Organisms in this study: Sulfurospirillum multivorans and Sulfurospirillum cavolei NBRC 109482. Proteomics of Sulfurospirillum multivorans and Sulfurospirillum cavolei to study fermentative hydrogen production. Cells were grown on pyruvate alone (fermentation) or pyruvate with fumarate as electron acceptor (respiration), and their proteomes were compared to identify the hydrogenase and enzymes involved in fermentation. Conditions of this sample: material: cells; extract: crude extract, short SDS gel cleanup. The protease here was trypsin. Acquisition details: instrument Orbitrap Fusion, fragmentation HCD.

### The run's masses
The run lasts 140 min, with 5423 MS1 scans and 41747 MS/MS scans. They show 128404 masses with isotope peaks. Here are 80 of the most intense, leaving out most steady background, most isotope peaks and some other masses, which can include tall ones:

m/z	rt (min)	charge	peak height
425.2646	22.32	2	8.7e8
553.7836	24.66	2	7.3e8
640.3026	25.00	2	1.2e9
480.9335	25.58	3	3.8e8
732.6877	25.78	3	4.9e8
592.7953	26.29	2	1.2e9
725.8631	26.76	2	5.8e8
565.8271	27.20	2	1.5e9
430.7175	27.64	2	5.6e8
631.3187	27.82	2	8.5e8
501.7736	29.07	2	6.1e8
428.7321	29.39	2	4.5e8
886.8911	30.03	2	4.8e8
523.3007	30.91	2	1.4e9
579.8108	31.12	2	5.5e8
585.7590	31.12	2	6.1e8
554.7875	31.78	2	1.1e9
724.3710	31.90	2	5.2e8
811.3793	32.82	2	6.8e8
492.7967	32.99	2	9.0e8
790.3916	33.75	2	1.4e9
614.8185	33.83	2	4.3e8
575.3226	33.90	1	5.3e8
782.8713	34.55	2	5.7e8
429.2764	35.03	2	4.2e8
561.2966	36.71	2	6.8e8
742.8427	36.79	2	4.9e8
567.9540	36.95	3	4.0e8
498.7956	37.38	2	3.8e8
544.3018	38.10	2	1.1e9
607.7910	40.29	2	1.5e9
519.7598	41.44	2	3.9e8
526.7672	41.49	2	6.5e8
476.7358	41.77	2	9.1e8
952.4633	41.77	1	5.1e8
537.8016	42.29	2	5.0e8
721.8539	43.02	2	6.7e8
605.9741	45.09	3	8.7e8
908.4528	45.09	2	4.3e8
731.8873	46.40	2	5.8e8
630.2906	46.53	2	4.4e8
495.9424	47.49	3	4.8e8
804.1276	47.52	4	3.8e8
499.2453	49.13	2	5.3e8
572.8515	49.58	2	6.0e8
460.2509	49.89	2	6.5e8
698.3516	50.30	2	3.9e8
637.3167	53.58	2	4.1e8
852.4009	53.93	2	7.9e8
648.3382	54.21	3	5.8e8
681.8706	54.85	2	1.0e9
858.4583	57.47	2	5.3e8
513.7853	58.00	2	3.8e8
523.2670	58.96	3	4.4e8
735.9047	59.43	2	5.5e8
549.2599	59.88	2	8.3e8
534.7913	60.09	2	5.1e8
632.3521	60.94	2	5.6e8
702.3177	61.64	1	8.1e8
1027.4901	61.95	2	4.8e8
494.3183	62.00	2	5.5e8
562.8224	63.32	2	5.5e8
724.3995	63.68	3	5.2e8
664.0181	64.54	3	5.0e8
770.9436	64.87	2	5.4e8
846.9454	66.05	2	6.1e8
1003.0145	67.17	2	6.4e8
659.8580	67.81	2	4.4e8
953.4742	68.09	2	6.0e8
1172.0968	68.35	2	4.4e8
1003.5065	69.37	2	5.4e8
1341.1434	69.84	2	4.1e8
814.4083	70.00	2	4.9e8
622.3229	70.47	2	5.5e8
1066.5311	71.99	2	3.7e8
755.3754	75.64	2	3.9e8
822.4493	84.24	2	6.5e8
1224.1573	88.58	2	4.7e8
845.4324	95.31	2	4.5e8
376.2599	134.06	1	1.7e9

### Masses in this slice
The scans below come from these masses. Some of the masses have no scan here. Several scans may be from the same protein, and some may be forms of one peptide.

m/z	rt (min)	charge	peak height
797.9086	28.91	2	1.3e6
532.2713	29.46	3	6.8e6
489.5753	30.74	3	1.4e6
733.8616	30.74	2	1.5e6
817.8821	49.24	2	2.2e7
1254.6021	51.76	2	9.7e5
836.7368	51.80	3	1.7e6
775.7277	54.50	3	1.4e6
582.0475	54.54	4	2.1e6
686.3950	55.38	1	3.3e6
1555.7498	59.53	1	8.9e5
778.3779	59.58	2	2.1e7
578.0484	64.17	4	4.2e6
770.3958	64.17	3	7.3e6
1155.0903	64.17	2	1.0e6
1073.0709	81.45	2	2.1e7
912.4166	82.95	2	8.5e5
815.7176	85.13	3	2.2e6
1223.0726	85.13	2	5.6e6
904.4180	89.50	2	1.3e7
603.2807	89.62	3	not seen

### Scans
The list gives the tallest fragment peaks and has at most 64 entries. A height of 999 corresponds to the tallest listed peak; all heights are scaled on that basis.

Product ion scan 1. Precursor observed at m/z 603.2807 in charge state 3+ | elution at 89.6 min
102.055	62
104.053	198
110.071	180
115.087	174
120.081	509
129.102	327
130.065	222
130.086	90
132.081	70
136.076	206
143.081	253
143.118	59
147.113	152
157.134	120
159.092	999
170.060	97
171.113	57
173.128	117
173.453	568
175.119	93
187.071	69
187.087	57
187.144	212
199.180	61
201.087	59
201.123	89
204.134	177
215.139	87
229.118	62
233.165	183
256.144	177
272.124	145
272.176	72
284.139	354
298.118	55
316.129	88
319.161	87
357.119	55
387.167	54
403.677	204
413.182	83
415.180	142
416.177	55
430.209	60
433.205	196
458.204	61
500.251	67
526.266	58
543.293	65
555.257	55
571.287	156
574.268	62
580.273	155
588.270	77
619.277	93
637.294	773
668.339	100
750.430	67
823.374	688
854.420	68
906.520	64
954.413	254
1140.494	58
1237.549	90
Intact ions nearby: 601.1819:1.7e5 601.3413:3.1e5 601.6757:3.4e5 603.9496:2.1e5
Peak annotations: {"immonium E": 102.055, "immonium M": 104.053, "a2": 115.087, "immonium F": 120.081, "y1-H2O": 129.102, "y1-NH3": 130.086, "b2": 143.081, "y1": 147.113, "immonium W": 159.092, "internal-AE": 201.087, "y2": 204.134, "internal-PW-CO": 256.144, "b3": 272.124, "internal-PW": 284.139, "internal-EW-H2O": 298.118, "internal-EW": 316.129, "y3": 319.161, "internal-AEW": 387.167, "y7-NH3²⁺": 403.677, "internal-PWM": 415.180, "y4-NH3": 416.177, "a4": 430.209, "y4": 433.205, "b4": 458.204, "internal-AEWL": 500.251, "internal-EWLP": 526.266, "a5": 543.293, "b5": 571.287, "y5": 580.273, "y10²⁺": 619.277, "y6": 637.294, "b6": 668.339, "y7": 823.374, "b7": 854.420, "y8": 954.413, "y9": 1140.494, "y10": 1237.549}
Peptide: AAEWLPWMWGFNDGK
Match probability: 99%
Protein: Outer membrane protein assembly factor BamA (SMUL_0310, A0AA86E1C2)

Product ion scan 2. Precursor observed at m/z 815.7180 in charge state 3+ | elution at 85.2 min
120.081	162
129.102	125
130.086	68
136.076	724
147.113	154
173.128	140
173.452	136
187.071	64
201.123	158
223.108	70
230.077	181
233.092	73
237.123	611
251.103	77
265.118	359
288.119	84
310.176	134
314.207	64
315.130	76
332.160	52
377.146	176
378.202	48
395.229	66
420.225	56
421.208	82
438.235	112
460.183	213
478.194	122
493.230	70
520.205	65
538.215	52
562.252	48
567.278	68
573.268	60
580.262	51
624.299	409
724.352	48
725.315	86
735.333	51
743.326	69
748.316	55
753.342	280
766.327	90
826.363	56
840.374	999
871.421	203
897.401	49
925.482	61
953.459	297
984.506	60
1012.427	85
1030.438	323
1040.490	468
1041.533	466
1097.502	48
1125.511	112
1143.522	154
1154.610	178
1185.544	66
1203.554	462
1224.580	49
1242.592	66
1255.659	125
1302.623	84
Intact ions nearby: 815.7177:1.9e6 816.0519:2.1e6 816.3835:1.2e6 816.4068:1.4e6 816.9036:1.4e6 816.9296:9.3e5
Peak annotations: {"y1-H2O": 129.102, "y1-NH3": 130.086, "immonium Y": 136.076, "y1": 147.113, "internal-SI-CO": 173.128, "internal-AD": 187.071, "internal-SI": 201.123, "internal-SY-CO": 223.108, "internal-SY-H2O": 233.092, "a2": 237.123, "internal-SY": 251.103, "b2": 265.118, "internal-TAD": 288.119, "y2": 310.176, "internal-GEQ": 315.130, "b3": 378.202, "y3-H2O": 420.225, "y3-NH3": 421.208, "y3": 438.235, "b4": 493.230, "b5-H2O": 562.252, "y4": 567.278, "b5": 580.262, "y5": 624.299, "b6-H2O": 725.315, "y6-H2O": 735.333, "b6": 743.326, "y6": 753.342, "b7-H2O": 826.363, "y7": 840.374, "b8-H2O": 897.401, "y8": 953.459, "b9-H2O": 1012.427, "b9": 1030.438, "y9": 1040.490, "b10-H2O": 1125.511, "b10": 1143.522, "y10-H2O": 1185.544, "y10": 1203.554, "b11-H2O": 1224.580, "b11": 1242.592, "y11": 1302.623}
Peptide: TYLDSYTADLVYSISEGEQYK
Match probability: 99%
Protein: Outer membrane protein assembly factor BamA (SMUL_0310, A0AA86E1C2)
Likely interfering peptide: NDFTIGIFDDVTFK (2+, m/z 816.40): b2 230.077, b3 377.146, y3 395.229, b4 478.194, y6 724.352, y7 871.421, y8 984.506, y9 1041.533, y10 1154.610, y11 1255.659

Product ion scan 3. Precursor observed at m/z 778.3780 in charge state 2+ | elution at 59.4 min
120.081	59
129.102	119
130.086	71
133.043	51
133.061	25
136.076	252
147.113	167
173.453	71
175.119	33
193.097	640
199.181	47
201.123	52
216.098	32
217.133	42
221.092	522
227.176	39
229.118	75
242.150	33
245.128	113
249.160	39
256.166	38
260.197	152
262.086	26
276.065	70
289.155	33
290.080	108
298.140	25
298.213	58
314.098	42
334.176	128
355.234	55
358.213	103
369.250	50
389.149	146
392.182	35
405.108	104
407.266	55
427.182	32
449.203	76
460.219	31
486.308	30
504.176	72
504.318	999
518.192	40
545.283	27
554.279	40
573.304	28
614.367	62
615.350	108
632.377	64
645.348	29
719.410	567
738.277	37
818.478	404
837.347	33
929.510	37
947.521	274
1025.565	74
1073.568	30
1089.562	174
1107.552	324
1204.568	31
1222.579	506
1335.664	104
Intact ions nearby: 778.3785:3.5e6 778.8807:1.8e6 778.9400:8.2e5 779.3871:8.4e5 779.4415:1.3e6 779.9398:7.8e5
Peak annotations: {"immonium F": 120.081, "y1-H2O": 129.102, "y1-NH3": 130.086, "immonium C(cam)": 133.043, "immonium Y": 136.076, "y1": 147.113, "a2": 193.097, "internal-LD-CO": 201.123, "internal-SQ": 216.098, "internal-PF-CO": 217.133, "b2": 221.092, "internal-LD": 229.118, "internal-PF": 245.128, "y2": 260.197, "internal-C(cam)E-CO": 262.086, "internal-DC(cam)": 276.065, "internal-C(cam)E": 290.080, "b3": 334.176, "internal-PFL": 358.213, "internal-LDC(cam)": 389.149, "internal-YLD": 392.182, "internal-DC(cam)E": 405.108, "y3": 407.266, "b4": 449.203, "internal-SQPF": 460.219, "y4-H2O": 486.308, "internal-DC(cam)EV": 504.176, "y4": 504.318, "internal-LDC(cam)E": 518.192, "y9²⁺": 554.279, "y5-NH3": 615.350, "y5": 632.377, "y6": 719.410, "b6": 738.277, "y7": 818.478, "b7": 837.347, "y8-H2O": 929.510, "y8": 947.521, "y9": 1107.552, "y10-H2O": 1204.568, "y10": 1222.579, "y11": 1335.664}
Peptide: GYLDC(cam)EVSQPFLK
Match probability: 99%
Protein: Outer membrane protein assembly factor BamA (SMUL_0310, A0AA86E1C2)

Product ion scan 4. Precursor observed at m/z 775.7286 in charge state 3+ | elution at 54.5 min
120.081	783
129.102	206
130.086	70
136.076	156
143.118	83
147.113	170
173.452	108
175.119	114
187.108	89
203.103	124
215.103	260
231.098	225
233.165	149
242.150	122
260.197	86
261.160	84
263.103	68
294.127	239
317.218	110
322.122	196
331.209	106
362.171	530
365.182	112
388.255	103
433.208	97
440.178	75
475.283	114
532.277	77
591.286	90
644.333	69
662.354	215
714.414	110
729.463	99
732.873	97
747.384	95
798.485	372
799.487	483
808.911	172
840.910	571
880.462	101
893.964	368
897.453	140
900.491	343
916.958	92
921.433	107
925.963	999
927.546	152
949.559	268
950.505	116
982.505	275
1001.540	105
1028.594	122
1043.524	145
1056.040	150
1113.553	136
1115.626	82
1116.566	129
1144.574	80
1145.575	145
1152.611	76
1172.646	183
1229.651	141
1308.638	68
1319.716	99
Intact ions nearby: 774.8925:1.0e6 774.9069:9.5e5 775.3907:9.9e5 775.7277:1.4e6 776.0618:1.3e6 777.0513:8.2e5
Peak annotations: {"immonium F": 120.081, "y1-H2O": 129.102, "y1-NH3": 130.086, "y1": 147.113, "a2": 187.108, "b2": 215.103, "internal-FL-CO": 233.165, "internal-LAG": 242.150, "y2": 260.197, "internal-FL": 261.160, "internal-DF": 263.103, "y3": 317.218, "b3": 362.171, "y4": 388.255, "internal-DFLG": 433.208, "b5": 532.277, "y13²⁺": 732.873, "y15-CH4SO²⁺": 808.911, "y15²⁺": 840.910, "y17-CH4SO²⁺": 893.964, "y16²⁺": 897.453, "y17-H2O²⁺": 916.958, "y17²⁺": 925.963, "y18-CH4SO²⁺": 950.505, "y18²⁺": 982.505, "y9-H2O": 1001.540, "y19²⁺": 1056.040, "y20²⁺": 1113.553, "y10-H2O": 1116.566}
Peptide: VDFLGISESDKDEM(ox)NKLAGIK
Match probability: 99%
Protein: Outer membrane protein assembly factor BamA (SMUL_0310, A0AA86E1C2)

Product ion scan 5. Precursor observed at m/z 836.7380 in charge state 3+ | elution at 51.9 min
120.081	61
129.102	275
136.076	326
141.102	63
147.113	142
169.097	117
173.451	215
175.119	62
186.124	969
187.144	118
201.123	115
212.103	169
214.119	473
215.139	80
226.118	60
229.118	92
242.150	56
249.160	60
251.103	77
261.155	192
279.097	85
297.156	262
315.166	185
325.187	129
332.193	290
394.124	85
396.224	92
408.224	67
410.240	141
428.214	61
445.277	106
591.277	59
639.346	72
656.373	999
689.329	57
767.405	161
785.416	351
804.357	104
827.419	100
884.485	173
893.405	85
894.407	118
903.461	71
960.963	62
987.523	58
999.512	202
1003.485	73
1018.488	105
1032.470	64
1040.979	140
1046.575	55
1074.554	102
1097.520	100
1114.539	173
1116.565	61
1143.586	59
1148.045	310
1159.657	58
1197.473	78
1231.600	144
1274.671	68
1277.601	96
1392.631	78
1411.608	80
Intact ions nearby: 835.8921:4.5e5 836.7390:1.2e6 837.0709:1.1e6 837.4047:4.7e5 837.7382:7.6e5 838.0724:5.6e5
Peak annotations: {"y1-H2O": 129.102, "immonium Y": 136.076, "y1": 147.113, "a2": 186.124, "internal-TL-CO": 187.144, "internal-VT": 201.123, "internal-PN": 212.103, "b2": 214.119, "internal-TL": 215.139, "internal-LD": 229.118, "internal-DY-CO": 251.103, "y2": 261.155, "internal-DY": 279.097, "b3-H2O": 297.156, "b3": 315.166, "internal-PNI": 325.187, "y3": 332.193, "internal-DYD": 394.124, "internal-PNIA": 396.224, "b4-H2O": 410.240, "y4": 445.277, "y6-NH3": 639.346, "y6": 656.373, "y7-H2O": 767.405, "y7": 785.416, "y8": 884.485, "y17²⁺": 960.963, "y9": 999.512, "b9": 1003.485, "b18²⁺": 1032.470, "y18²⁺": 1040.979, "y19²⁺": 1097.520, "y10": 1114.539, "b10": 1116.565, "y20²⁺": 1148.045, "b11": 1231.600, "y11": 1277.601, "y12": 1392.631}
Peptide: NVTLC(cam)GTKELDYDDVEPNIANK
Match probability: 99%
Protein: Outer membrane protein assembly factor BamA (SMUL_0310, A0AA86E1C2)

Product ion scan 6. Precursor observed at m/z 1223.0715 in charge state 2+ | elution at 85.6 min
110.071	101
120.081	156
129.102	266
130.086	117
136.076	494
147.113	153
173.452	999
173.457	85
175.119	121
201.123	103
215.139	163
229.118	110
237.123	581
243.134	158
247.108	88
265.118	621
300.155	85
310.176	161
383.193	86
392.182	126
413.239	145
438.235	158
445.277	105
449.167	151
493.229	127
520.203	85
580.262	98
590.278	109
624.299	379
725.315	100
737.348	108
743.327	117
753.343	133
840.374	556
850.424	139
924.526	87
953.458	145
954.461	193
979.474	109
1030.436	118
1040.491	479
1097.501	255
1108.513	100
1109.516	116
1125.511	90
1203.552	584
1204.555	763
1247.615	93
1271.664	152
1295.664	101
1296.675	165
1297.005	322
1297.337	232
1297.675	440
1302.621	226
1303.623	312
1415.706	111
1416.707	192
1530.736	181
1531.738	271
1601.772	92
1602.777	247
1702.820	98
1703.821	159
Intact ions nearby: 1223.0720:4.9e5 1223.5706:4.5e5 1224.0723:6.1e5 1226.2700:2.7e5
The same neutral mass as scan 2, at another charge and at about the same time. Recurring here: that scan's y3, y5, y6, y7, y8, y9, y10 and y11.
Peak annotations: {"y1-H2O": 129.102, "y1-NH3": 130.086, "immonium Y": 136.076, "y1": 147.113, "internal-SI": 201.123, "internal-LD": 229.118, "a2": 237.123, "b2-H2O": 247.108, "b2": 265.118, "internal-ADL": 300.155, "y2": 310.176, "internal-YLD": 392.182, "y3": 438.235, "b4": 493.229, "b5": 580.262, "y5": 624.299, "b6-H2O": 725.315, "b6": 743.327, "y6": 753.343, "y7": 840.374, "y8": 953.458, "b9": 1030.436, "y9": 1040.491, "b10-H2O": 1125.511, "y10": 1203.552, "y10 M+1": 1204.555, "y11": 1302.621, "y11 M+1": 1303.623, "y12": 1415.706, "y13": 1530.736, "y13 M+1": 1531.738, "y14": 1601.772, "y15": 1702.820, "y15 M+1": 1703.821}
Peptide: TYLDSYTADLVYSISEGEQYK
Match probability: 99%
Protein: Outer membrane protein assembly factor BamA (SMUL_0310, A0AA86E1C2)

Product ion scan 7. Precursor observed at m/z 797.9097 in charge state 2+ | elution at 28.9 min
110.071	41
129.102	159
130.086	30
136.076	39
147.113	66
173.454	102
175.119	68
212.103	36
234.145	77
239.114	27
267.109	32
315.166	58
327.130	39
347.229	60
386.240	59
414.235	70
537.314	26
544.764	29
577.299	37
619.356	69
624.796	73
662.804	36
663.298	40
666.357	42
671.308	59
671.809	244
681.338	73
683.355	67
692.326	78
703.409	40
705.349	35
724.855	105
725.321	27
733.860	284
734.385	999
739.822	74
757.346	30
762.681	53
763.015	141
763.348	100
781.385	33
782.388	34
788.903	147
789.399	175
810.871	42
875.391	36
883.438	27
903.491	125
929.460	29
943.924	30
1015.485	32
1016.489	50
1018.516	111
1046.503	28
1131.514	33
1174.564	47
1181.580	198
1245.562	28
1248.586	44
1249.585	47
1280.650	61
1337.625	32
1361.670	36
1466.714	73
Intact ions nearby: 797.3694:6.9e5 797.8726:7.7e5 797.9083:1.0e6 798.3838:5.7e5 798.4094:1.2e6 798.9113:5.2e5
Peak annotations: {"y1-H2O": 129.102, "y1-NH3": 130.086, "immonium Y": 136.076, "y1": 147.113, "y2": 234.145, "b3": 315.166, "y3": 347.229, "a4": 386.240, "b4": 414.235, "b5": 577.299, "b11²⁺": 624.796, "b12²⁺": 681.338, "b6": 692.326, "y6": 703.409, "y12²⁺": 705.349, "b13²⁺": 724.855, "y13²⁺": 733.860, "precursor-H2O²⁺": 788.903, "precursor-NH3²⁺": 789.399, "y8": 903.491, "y9": 1018.516, "y10": 1181.580, "b11": 1248.586, "b11 M+1": 1249.585, "y11": 1280.650, "b12": 1361.670, "y13": 1466.714}
Peptide: KGEVYDAERAELSK
Match probability: 99%
Protein: Outer membrane protein assembly factor BamA (SMUL_0310, A0AA86E1C2)

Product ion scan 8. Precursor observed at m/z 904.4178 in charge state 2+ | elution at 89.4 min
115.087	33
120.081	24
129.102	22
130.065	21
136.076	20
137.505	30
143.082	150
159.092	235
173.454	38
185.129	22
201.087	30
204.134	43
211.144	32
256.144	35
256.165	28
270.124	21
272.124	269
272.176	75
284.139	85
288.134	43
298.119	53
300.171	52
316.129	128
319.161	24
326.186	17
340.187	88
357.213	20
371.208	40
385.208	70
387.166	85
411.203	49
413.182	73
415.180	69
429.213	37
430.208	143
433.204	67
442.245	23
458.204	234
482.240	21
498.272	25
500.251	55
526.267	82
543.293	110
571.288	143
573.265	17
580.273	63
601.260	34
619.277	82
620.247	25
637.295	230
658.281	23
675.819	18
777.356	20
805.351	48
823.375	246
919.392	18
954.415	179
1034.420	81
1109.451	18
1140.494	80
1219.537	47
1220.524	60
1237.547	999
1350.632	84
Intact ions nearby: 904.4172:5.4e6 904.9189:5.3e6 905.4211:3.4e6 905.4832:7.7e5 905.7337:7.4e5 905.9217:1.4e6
Same neutral mass as scan 1, in a different charge state and at about the same time. Shared peaks include scan 1's y4, y5, y6, y7, y8, y9, y10 and y10²⁺.
Peak annotations: {"a2": 115.087, "immonium F": 120.081, "y1-H2O": 129.102, "b2": 143.082, "immonium W": 159.092, "internal-AE": 201.087, "y2": 204.134, "internal-LP": 211.144, "internal-PW-CO": 256.144, "b3": 272.124, "internal-WL-CO": 272.176, "internal-PW": 284.139, "internal-EW-CO": 288.134, "internal-EW-H2O": 298.119, "internal-WL": 300.171, "internal-EW": 316.129, "y3": 319.161, "internal-AEW": 387.166, "internal-EWL-H2O": 411.203, "internal-PWM": 415.180, "internal-EWL": 429.213, "a4": 430.208, "y4": 433.204, "b4": 458.204, "internal-AEWL": 500.251, "internal-EWLP": 526.267, "a5": 543.293, "b5": 571.288, "y5": 580.273, "internal-PWMW": 601.260, "y10²⁺": 619.277, "y6": 637.295, "internal-PWMWG": 658.281, "y11²⁺": 675.819, "internal-PWMWGF": 805.351, "y7": 823.375, "y8": 954.415, "y9": 1140.494, "y10-H2O": 1219.537, "y10-NH3": 1220.524, "y10": 1237.547, "y11": 1350.632}
Peptide: AAEWLPWMWGFNDGK
Match probability: 99%
Protein: Outer membrane protein assembly factor BamA (SMUL_0310, A0AA86E1C2)

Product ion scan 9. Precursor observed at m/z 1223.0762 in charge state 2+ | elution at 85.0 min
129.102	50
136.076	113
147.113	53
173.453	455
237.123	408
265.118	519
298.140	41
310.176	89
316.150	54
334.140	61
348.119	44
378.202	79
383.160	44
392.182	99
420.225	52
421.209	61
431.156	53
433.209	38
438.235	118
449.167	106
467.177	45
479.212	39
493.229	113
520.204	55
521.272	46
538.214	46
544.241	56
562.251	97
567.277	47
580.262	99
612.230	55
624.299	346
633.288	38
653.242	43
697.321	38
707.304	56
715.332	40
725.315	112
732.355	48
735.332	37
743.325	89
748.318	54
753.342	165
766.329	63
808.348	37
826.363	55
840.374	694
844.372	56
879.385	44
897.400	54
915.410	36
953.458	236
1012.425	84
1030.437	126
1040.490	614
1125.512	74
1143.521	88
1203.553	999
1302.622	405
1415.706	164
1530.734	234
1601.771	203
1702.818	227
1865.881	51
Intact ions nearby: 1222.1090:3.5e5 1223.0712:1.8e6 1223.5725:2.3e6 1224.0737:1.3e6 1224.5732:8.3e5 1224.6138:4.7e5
Same neutral mass as scan 2, at another charge and at about the same time. Recurring here: scan 2's y4, y5, y6, y7, y8, y9, y10 and y11.
Peak annotations: {"y1-H2O": 129.102, "immonium Y": 136.076, "y1": 147.113, "a2": 237.123, "b2": 265.118, "internal-LDS-H2O": 298.140, "y2": 310.176, "internal-LDS": 316.150, "b3": 378.202, "internal-YLD": 392.182, "y3-H2O": 420.225, "y3-NH3": 421.209, "y3": 438.235, "internal-DSYT": 467.177, "internal-YLDS": 479.212, "b4": 493.229, "b5-H2O": 562.251, "y4": 567.277, "b5": 580.262, "y5": 624.299, "a6": 715.332, "b6-H2O": 725.315, "y6-H2O": 735.332, "b6": 743.325, "y6": 753.342, "b7-H2O": 826.363, "y7": 840.374, "b7": 844.372, "b8-H2O": 897.400, "b8": 915.410, "y8": 953.458, "b9-H2O": 1012.425, "b9": 1030.437, "y9": 1040.490, "b10-H2O": 1125.512, "b10": 1143.521, "y10": 1203.553, "y11": 1302.622, "y12": 1415.706, "y13": 1530.734, "y14": 1601.771, "y15": 1702.818, "y16": 1865.881}
Peptide: TYLDSYTADLVYSISEGEQYK
Match probability: 99%
Protein: Outer membrane protein assembly factor BamA (SMUL_0310, A0AA86E1C2)

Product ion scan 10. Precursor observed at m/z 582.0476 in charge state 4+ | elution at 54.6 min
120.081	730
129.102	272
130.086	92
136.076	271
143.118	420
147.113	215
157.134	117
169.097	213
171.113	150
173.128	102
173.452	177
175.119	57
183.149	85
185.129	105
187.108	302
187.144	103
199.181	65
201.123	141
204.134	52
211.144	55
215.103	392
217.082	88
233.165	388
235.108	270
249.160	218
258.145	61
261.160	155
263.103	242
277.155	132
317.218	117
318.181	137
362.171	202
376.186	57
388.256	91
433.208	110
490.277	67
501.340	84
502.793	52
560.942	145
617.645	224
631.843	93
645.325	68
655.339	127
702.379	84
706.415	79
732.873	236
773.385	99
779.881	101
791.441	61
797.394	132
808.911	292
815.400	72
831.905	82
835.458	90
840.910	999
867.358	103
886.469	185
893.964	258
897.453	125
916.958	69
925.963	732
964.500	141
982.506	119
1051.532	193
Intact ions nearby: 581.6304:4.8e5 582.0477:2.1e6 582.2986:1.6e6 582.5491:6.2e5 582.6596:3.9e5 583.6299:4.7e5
The same neutral mass as scan 4, at another charge and at about the same time. Shared peaks include scan 4's y1, y3, y4, y13²⁺, y15²⁺, y16²⁺, y17²⁺ and y18²⁺.
Peak annotations: {"immonium F": 120.081, "y1-H2O": 129.102, "y1-NH3": 130.086, "internal-LG-CO": 143.118, "y1": 147.113, "internal-LA-CO": 157.134, "internal-LG": 171.113, "internal-IS-CO": 173.128, "internal-LA": 185.129, "a2": 187.108, "internal-IS": 201.123, "b2": 215.103, "internal-SE": 217.082, "internal-FL-CO": 233.165, "internal-DF-CO": 235.108, "internal-GIS": 258.145, "internal-FL": 261.160, "internal-DF": 263.103, "y3": 317.218, "internal-FLG": 318.181, "b3": 362.171, "internal-DFL": 376.186, "y4": 388.256, "internal-DFLG": 433.208, "y5": 501.340, "y15³⁺": 560.942, "y17³⁺": 617.645, "y11²⁺": 631.843, "y18³⁺": 655.339, "y13²⁺": 732.873, "y14²⁺": 797.394, "y15-CH4SO²⁺": 808.911, "y15-H2O²⁺": 831.905, "y15²⁺": 840.910, "y17-CH4SO²⁺": 893.964, "y16²⁺": 897.453, "y17-H2O²⁺": 916.958, "y17²⁺": 925.963, "y18²⁺": 982.506}
Peptide: VDFLGISESDKDEM(ox)NKLAGIK
Match probability: 99%
Protein: Outer membrane protein assembly factor BamA (SMUL_0310, A0AA86E1C2)

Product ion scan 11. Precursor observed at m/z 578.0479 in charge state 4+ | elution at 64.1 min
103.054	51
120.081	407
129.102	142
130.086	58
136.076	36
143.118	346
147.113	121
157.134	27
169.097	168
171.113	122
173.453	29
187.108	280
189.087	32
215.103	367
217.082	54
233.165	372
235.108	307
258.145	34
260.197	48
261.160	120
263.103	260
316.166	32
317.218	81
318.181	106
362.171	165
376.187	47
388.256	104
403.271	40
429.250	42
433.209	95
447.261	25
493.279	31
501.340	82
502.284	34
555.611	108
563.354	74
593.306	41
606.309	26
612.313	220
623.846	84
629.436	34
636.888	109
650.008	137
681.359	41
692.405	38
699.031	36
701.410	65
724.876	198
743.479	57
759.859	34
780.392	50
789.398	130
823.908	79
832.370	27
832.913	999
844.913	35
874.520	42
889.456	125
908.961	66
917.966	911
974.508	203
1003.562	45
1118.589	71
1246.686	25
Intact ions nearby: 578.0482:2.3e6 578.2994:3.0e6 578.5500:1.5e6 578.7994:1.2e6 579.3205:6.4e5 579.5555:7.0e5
Compared with scan 10, this peptide measures about 16.00 Da lighter. Shared peaks include that scan's b2, b3, y1, y3, y4 and y5. Moved by the same mass, divided by the ion's charge: scan 10's y11²⁺ to 623.846, y13²⁺ to 724.876, y14²⁺ to 789.398, y15²⁺ to 832.913, y15³⁺ to 555.611.
Peak annotations: {"immonium F": 120.081, "y1-H2O": 129.102, "y1-NH3": 130.086, "internal-LG-CO": 143.118, "y1": 147.113, "internal-LG": 171.113, "a2": 187.108, "internal-SE-CO": 189.087, "b2": 215.103, "internal-SE": 217.082, "internal-FL-CO": 233.165, "internal-DF-CO": 235.108, "internal-GIS": 258.145, "y2": 260.197, "internal-FL": 261.160, "internal-DF": 263.103, "y3": 317.218, "internal-FLG": 318.181, "b3": 362.171, "internal-DFL": 376.187, "y4": 388.256, "y8-NH3²⁺": 429.250, "internal-DFLG": 433.209, "y9-H2O²⁺": 493.279, "y5": 501.340, "y9²⁺": 502.284, "y15³⁺": 555.611, "y16³⁺": 593.306, "y17³⁺": 612.313, "y11²⁺": 623.846, "y6": 629.436, "y18³⁺": 650.008, "y12²⁺": 681.359, "y19³⁺": 699.031, "y13²⁺": 724.876, "y7": 743.479, "y14-H2O²⁺": 780.392, "y14²⁺": 789.398, "y15-H2O²⁺": 823.908, "b15-NH3²⁺": 832.370, "y15²⁺": 832.913, "y8": 874.520, "y16²⁺": 889.456, "y17-H2O²⁺": 908.961, "y17²⁺": 917.966, "y18²⁺": 974.508, "y9": 1003.562, "y10": 1118.589, "y11": 1246.686}
Peptide: VDFLGISESDKDEMNKLAGIK
Match probability: 99%
Protein: Outer membrane protein assembly factor BamA (SMUL_0310, A0AA86E1C2)

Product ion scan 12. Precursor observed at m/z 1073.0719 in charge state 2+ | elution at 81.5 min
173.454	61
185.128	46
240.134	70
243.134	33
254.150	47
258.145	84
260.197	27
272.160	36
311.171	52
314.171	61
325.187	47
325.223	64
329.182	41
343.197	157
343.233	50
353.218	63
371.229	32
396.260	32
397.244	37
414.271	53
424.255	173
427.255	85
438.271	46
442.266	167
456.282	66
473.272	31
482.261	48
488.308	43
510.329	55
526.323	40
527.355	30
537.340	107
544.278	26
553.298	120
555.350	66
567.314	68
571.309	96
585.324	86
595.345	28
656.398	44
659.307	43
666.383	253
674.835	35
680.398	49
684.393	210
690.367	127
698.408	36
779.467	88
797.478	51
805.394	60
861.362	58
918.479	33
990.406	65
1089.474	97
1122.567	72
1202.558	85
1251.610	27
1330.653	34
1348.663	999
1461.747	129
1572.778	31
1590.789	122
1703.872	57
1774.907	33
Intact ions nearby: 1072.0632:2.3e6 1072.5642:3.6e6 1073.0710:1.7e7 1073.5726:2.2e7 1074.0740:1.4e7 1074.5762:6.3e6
Peak annotations: {"internal-IA": 185.128, "b3-H2O": 240.134, "internal-IE": 243.134, "internal-GTI-H2O": 254.150, "b3": 258.145, "y2": 260.197, "internal-GTI": 272.160, "internal-AIE": 314.171, "internal-GTIA": 343.197, "a4": 343.233, "b4-H2O": 353.218, "b4": 371.229, "a5": 414.271, "b5-H2O": 424.255, "internal-IAIE": 427.255, "b5": 442.266, "y4": 488.308, "a6": 527.355, "b6-H2O": 537.340, "internal-PEGFI": 544.278, "b6": 555.350, "y5-H2O": 585.324, "a7": 656.398, "internal-PEGFID": 659.307, "b7-H2O": 666.383, "y12²⁺": 674.835, "b7": 684.393, "y6": 690.367, "b8-H2O": 779.467, "b8": 797.478, "y7": 805.394, "y8": 918.479, "y10": 1122.567, "y11": 1251.610, "y12-H2O": 1330.653, "y12": 1348.663, "y13": 1461.747, "y14-H2O": 1572.778, "y14": 1590.789, "y15": 1703.872, "y16": 1774.907}
Peptide: VGTIAIEIPEGFIDSDEVIK
Match probability: 99%
Protein: Outer membrane protein assembly factor BamA (SMUL_0310, A0AA86E1C2)

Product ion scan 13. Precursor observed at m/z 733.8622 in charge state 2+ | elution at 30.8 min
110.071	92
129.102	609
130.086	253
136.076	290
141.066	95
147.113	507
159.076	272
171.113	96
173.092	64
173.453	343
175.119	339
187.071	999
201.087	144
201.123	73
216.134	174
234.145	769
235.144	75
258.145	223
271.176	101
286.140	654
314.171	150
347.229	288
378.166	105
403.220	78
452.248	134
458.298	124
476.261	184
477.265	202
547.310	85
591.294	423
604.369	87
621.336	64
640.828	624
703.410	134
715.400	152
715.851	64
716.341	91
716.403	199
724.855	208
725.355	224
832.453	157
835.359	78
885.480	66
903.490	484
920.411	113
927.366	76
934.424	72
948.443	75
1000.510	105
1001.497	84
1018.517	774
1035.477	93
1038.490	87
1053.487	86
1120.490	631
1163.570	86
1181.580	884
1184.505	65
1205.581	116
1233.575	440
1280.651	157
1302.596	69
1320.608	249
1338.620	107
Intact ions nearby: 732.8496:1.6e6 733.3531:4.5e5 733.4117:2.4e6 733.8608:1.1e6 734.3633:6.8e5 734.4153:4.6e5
Compared with scan 7, the neutral mass is about 128.10 Da lighter. Shared peaks include that scan's y1, y2, y3, y6, y8, y9, y10 and y11. Shifted by that mass: scan 7's b3 to 187.071 (b2 here), b4 to 286.140 (b3 here), b11 to 1120.490 (b10 here), b12 to 1233.575 (b11 here).
Peak annotations: {"y1-H2O": 129.102, "y1-NH3": 130.086, "immonium Y": 136.076, "y1": 147.113, "a2": 159.076, "internal-AE-CO": 173.092, "b2": 187.071, "internal-AE": 201.087, "internal-LS": 201.123, "y2-H2O": 216.134, "y2": 234.145, "a3": 258.145, "b3": 286.140, "internal-AEL": 314.171, "y3": 347.229, "internal-VYD": 378.166, "y8²⁺": 452.248, "y5": 547.310, "y10²⁺": 591.294, "y11²⁺": 640.828, "y6": 703.410, "precursor-H2O²⁺": 724.855, "precursor-H2O²⁺ M+1": 725.355, "y7": 832.453, "y8-H2O": 885.480, "y8": 903.490, "b8": 920.411, "y9-H2O": 1000.510, "y9-NH3": 1001.497, "y9": 1018.517, "b10": 1120.490, "y10-H2O": 1163.570, "y10": 1181.580, "a11": 1205.581, "b11": 1233.575, "y11": 1280.651, "b12-H2O": 1302.596, "b12": 1320.608}
Peptide: GEVYDAERAELSK
Match probability: 99%
Protein: Outer membrane protein assembly factor BamA (SMUL_0310, A0AA86E1C2)

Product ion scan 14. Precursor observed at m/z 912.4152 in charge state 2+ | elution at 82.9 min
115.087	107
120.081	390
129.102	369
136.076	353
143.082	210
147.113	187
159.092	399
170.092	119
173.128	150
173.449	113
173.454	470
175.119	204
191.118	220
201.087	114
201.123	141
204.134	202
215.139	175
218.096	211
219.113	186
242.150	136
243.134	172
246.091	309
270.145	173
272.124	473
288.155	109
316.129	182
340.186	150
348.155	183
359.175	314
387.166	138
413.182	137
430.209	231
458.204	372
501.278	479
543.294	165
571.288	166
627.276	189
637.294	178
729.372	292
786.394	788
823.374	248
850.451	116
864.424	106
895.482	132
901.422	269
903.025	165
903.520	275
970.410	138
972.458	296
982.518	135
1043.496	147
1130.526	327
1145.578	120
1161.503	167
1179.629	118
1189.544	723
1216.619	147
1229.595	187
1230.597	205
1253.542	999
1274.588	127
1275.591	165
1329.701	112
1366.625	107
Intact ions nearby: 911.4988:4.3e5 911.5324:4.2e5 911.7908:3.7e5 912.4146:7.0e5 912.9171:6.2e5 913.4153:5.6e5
Against scan 8, the neutral mass is about 15.99 Da heavier. Shared peaks include scan 8's b2, b3, b4, b5, y2, y6 and y7. Moved by the same mass, divided by the ion's charge: that scan's y8 to 970.410, y10 to 1253.542, y10²⁺ to 627.276, y11 to 1366.625.
Peak annotations: {"a2": 115.087, "immonium F": 120.081, "y1-H2O": 129.102, "b2": 143.082, "y1": 147.113, "immonium W": 159.092, "y2": 204.134, "b3": 272.124, "internal-AEW": 387.166, "a4": 430.209, "b4": 458.204, "a5": 543.294, "b5": 571.288, "y10²⁺": 627.276, "y6": 637.294, "y7": 823.374, "y8": 970.410, "y10-CH4SO": 1189.544, "y10": 1253.542, "y11": 1366.625}
Peptide: AAEWLPWM(ox)WGFNDGK
Match probability: 99%
Protein: Outer membrane protein assembly factor BamA (SMUL_0310, A0AA86E1C2)

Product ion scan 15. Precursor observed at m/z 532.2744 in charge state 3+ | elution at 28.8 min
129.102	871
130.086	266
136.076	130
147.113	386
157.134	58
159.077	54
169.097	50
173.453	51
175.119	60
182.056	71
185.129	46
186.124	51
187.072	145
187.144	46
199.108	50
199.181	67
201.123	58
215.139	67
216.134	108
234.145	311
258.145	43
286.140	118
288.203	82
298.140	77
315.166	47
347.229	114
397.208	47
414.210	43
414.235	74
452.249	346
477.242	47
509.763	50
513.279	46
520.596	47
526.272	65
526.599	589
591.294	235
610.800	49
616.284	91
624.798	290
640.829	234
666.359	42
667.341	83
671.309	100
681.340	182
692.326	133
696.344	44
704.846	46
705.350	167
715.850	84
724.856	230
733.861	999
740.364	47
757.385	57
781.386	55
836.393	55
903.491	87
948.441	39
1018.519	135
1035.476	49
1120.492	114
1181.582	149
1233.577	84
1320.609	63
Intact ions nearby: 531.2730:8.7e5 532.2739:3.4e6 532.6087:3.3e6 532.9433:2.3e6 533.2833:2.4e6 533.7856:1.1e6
The same neutral mass as scan 7, at another charge and at about the same time. The peaks in common include scan 7's y1, y2, y3, y8, y9, y10, y12²⁺ and y13²⁺.
Peak annotations: {"y1-H2O": 129.102, "y1-NH3": 130.086, "immonium Y": 136.076, "y1": 147.113, "internal-GE-CO": 159.077, "b2-NH3": 169.097, "b2": 186.124, "internal-GE": 187.072, "b4-NH3²⁺": 199.108, "internal-LS": 201.123, "y2-H2O": 216.134, "y2": 234.145, "internal-GEV": 286.140, "b3-NH3": 298.140, "b3": 315.166, "y3": 347.229, "b4-NH3": 397.208, "b4": 414.235, "y8²⁺": 452.249, "y9²⁺": 509.763, "precursor-H2O³⁺": 526.272, "precursor-NH3³⁺": 526.599, "y10²⁺": 591.294, "b11-NH3²⁺": 616.284, "b11²⁺": 624.798, "y11²⁺": 640.829, "b12²⁺": 681.340, "b6": 692.326, "y12-H2O²⁺": 696.344, "y12²⁺": 705.350, "b13-H2O²⁺": 715.850, "b13²⁺": 724.856, "y13²⁺": 733.861, "y8": 903.491, "y9": 1018.519, "y10": 1181.582}
Peptide: KGEVYDAERAELSK
Match probability: 99%
Protein: Outer membrane protein assembly factor BamA (SMUL_0310, A0AA86E1C2)

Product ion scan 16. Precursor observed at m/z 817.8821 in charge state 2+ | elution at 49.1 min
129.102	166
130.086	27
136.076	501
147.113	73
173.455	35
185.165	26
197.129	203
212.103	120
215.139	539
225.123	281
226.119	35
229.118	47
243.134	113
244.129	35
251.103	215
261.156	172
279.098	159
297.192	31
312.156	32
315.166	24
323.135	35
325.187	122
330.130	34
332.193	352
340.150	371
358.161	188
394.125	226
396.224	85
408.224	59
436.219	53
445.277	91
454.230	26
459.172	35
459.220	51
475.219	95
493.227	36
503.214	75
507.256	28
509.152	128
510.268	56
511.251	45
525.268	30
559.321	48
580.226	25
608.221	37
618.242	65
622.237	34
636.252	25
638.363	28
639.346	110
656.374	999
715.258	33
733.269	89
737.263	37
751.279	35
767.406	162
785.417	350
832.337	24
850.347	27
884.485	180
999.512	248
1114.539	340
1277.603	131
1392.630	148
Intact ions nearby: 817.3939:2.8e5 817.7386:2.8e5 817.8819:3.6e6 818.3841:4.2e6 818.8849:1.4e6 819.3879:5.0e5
Against scan 5, the neutral mass is about 873.44 Da lighter. Shared peaks include that scan's y4, y6, y7, y8, y9, y10, y11 and y12. Moved by the same mass: that scan's b11 to 358.161 (b3 here).
Peak annotations: {"y1-H2O": 129.102, "y1-NH3": 130.086, "immonium Y": 136.076, "y1": 147.113, "internal-PN": 212.103, "a2": 215.139, "b2-H2O": 225.123, "internal-LD": 229.118, "b2": 243.134, "y2-NH3": 244.129, "internal-DY-CO": 251.103, "y2": 261.156, "internal-DY": 279.098, "y3-NH3": 315.166, "internal-PNI": 325.187, "internal-DDV": 330.130, "y3": 332.193, "b3-H2O": 340.150, "b3": 358.161, "internal-DYD": 394.125, "internal-PNIA": 396.224, "y4": 445.277, "internal-EPNI": 454.230, "internal-DDVE": 459.172, "b4-H2O": 503.214, "internal-DYDD": 509.152, "internal-PNIAN": 510.268, "y5": 559.321, "b5-H2O": 618.242, "b5": 636.252, "y6-NH3": 639.346, "y6": 656.374, "b6-H2O": 733.269, "b6": 751.279, "y7-H2O": 767.406, "y7": 785.417, "b7-H2O": 832.337, "b7": 850.347, "y8": 884.485, "y9": 999.512, "y10": 1114.539, "y11": 1277.603, "y12": 1392.630}
Peptide: ELDYDDVEPNIANK
Match probability: 99%
Protein: Outer membrane protein assembly factor BamA (SMUL_0310, A0AA86E1C2)

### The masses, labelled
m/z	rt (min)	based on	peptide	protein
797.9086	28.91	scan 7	KGEVYDAERAELSK	Outer membrane protein assembly factor BamA (A0AA86E1C2)
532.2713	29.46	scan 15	KGEVYDAERAELSK	Outer membrane protein assembly factor BamA (A0AA86E1C2)
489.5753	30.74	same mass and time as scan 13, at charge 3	GEVYDAERAELSK	Outer membrane protein assembly factor BamA (A0AA86E1C2)
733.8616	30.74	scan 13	GEVYDAERAELSK	Outer membrane protein assembly factor BamA (A0AA86E1C2)
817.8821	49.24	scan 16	ELDYDDVEPNIANK	Outer membrane protein assembly factor BamA (A0AA86E1C2)
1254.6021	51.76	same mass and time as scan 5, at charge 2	NVTLC(cam)GTKELDYDDVEPNIANK	Outer membrane protein assembly factor BamA (A0AA86E1C2)
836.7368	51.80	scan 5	NVTLC(cam)GTKELDYDDVEPNIANK	Outer membrane protein assembly factor BamA (A0AA86E1C2)
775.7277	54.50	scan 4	VDFLGISESDKDEM(ox)NKLAGIK	Outer membrane protein assembly factor BamA (A0AA86E1C2)
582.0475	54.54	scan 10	VDFLGISESDKDEM(ox)NKLAGIK	Outer membrane protein assembly factor BamA (A0AA86E1C2)
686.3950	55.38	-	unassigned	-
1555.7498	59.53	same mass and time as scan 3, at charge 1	GYLDC(cam)EVSQPFLK	Outer membrane protein assembly factor BamA (A0AA86E1C2)
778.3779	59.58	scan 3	GYLDC(cam)EVSQPFLK	Outer membrane protein assembly factor BamA (A0AA86E1C2)
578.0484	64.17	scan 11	VDFLGISESDKDEMNKLAGIK	Outer membrane protein assembly factor BamA (A0AA86E1C2)
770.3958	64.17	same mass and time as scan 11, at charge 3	VDFLGISESDKDEMNKLAGIK	Outer membrane protein assembly factor BamA (A0AA86E1C2)
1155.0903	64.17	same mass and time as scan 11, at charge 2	VDFLGISESDKDEMNKLAGIK	Outer membrane protein assembly factor BamA (A0AA86E1C2)
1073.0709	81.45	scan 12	VGTIAIEIPEGFIDSDEVIK	Outer membrane protein assembly factor BamA (A0AA86E1C2)
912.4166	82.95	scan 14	AAEWLPWM(ox)WGFNDGK	Outer membrane protein assembly factor BamA (A0AA86E1C2)
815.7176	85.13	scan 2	TYLDSYTADLVYSISEGEQYK	Outer membrane protein assembly factor BamA (A0AA86E1C2)
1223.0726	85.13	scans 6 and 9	TYLDSYTADLVYSISEGEQYK	Outer membrane protein assembly factor BamA (A0AA86E1C2)
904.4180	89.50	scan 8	AAEWLPWMWGFNDGK	Outer membrane protein assembly factor BamA (A0AA86E1C2)
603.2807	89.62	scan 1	AAEWLPWMWGFNDGK	Outer membrane protein assembly factor BamA (A0AA86E1C2)

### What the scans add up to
- Scans 1, 2, 3, 4, 5, 6, 7, 8, 9, 10, 11, 12, 13, 14, 15 and 16: 9 peptides of Outer membrane protein assembly factor BamA (SMUL_0310, A0AA86E1C2). These scans cover residues 92-126, 172-208 and 229-282 of its 748 residues.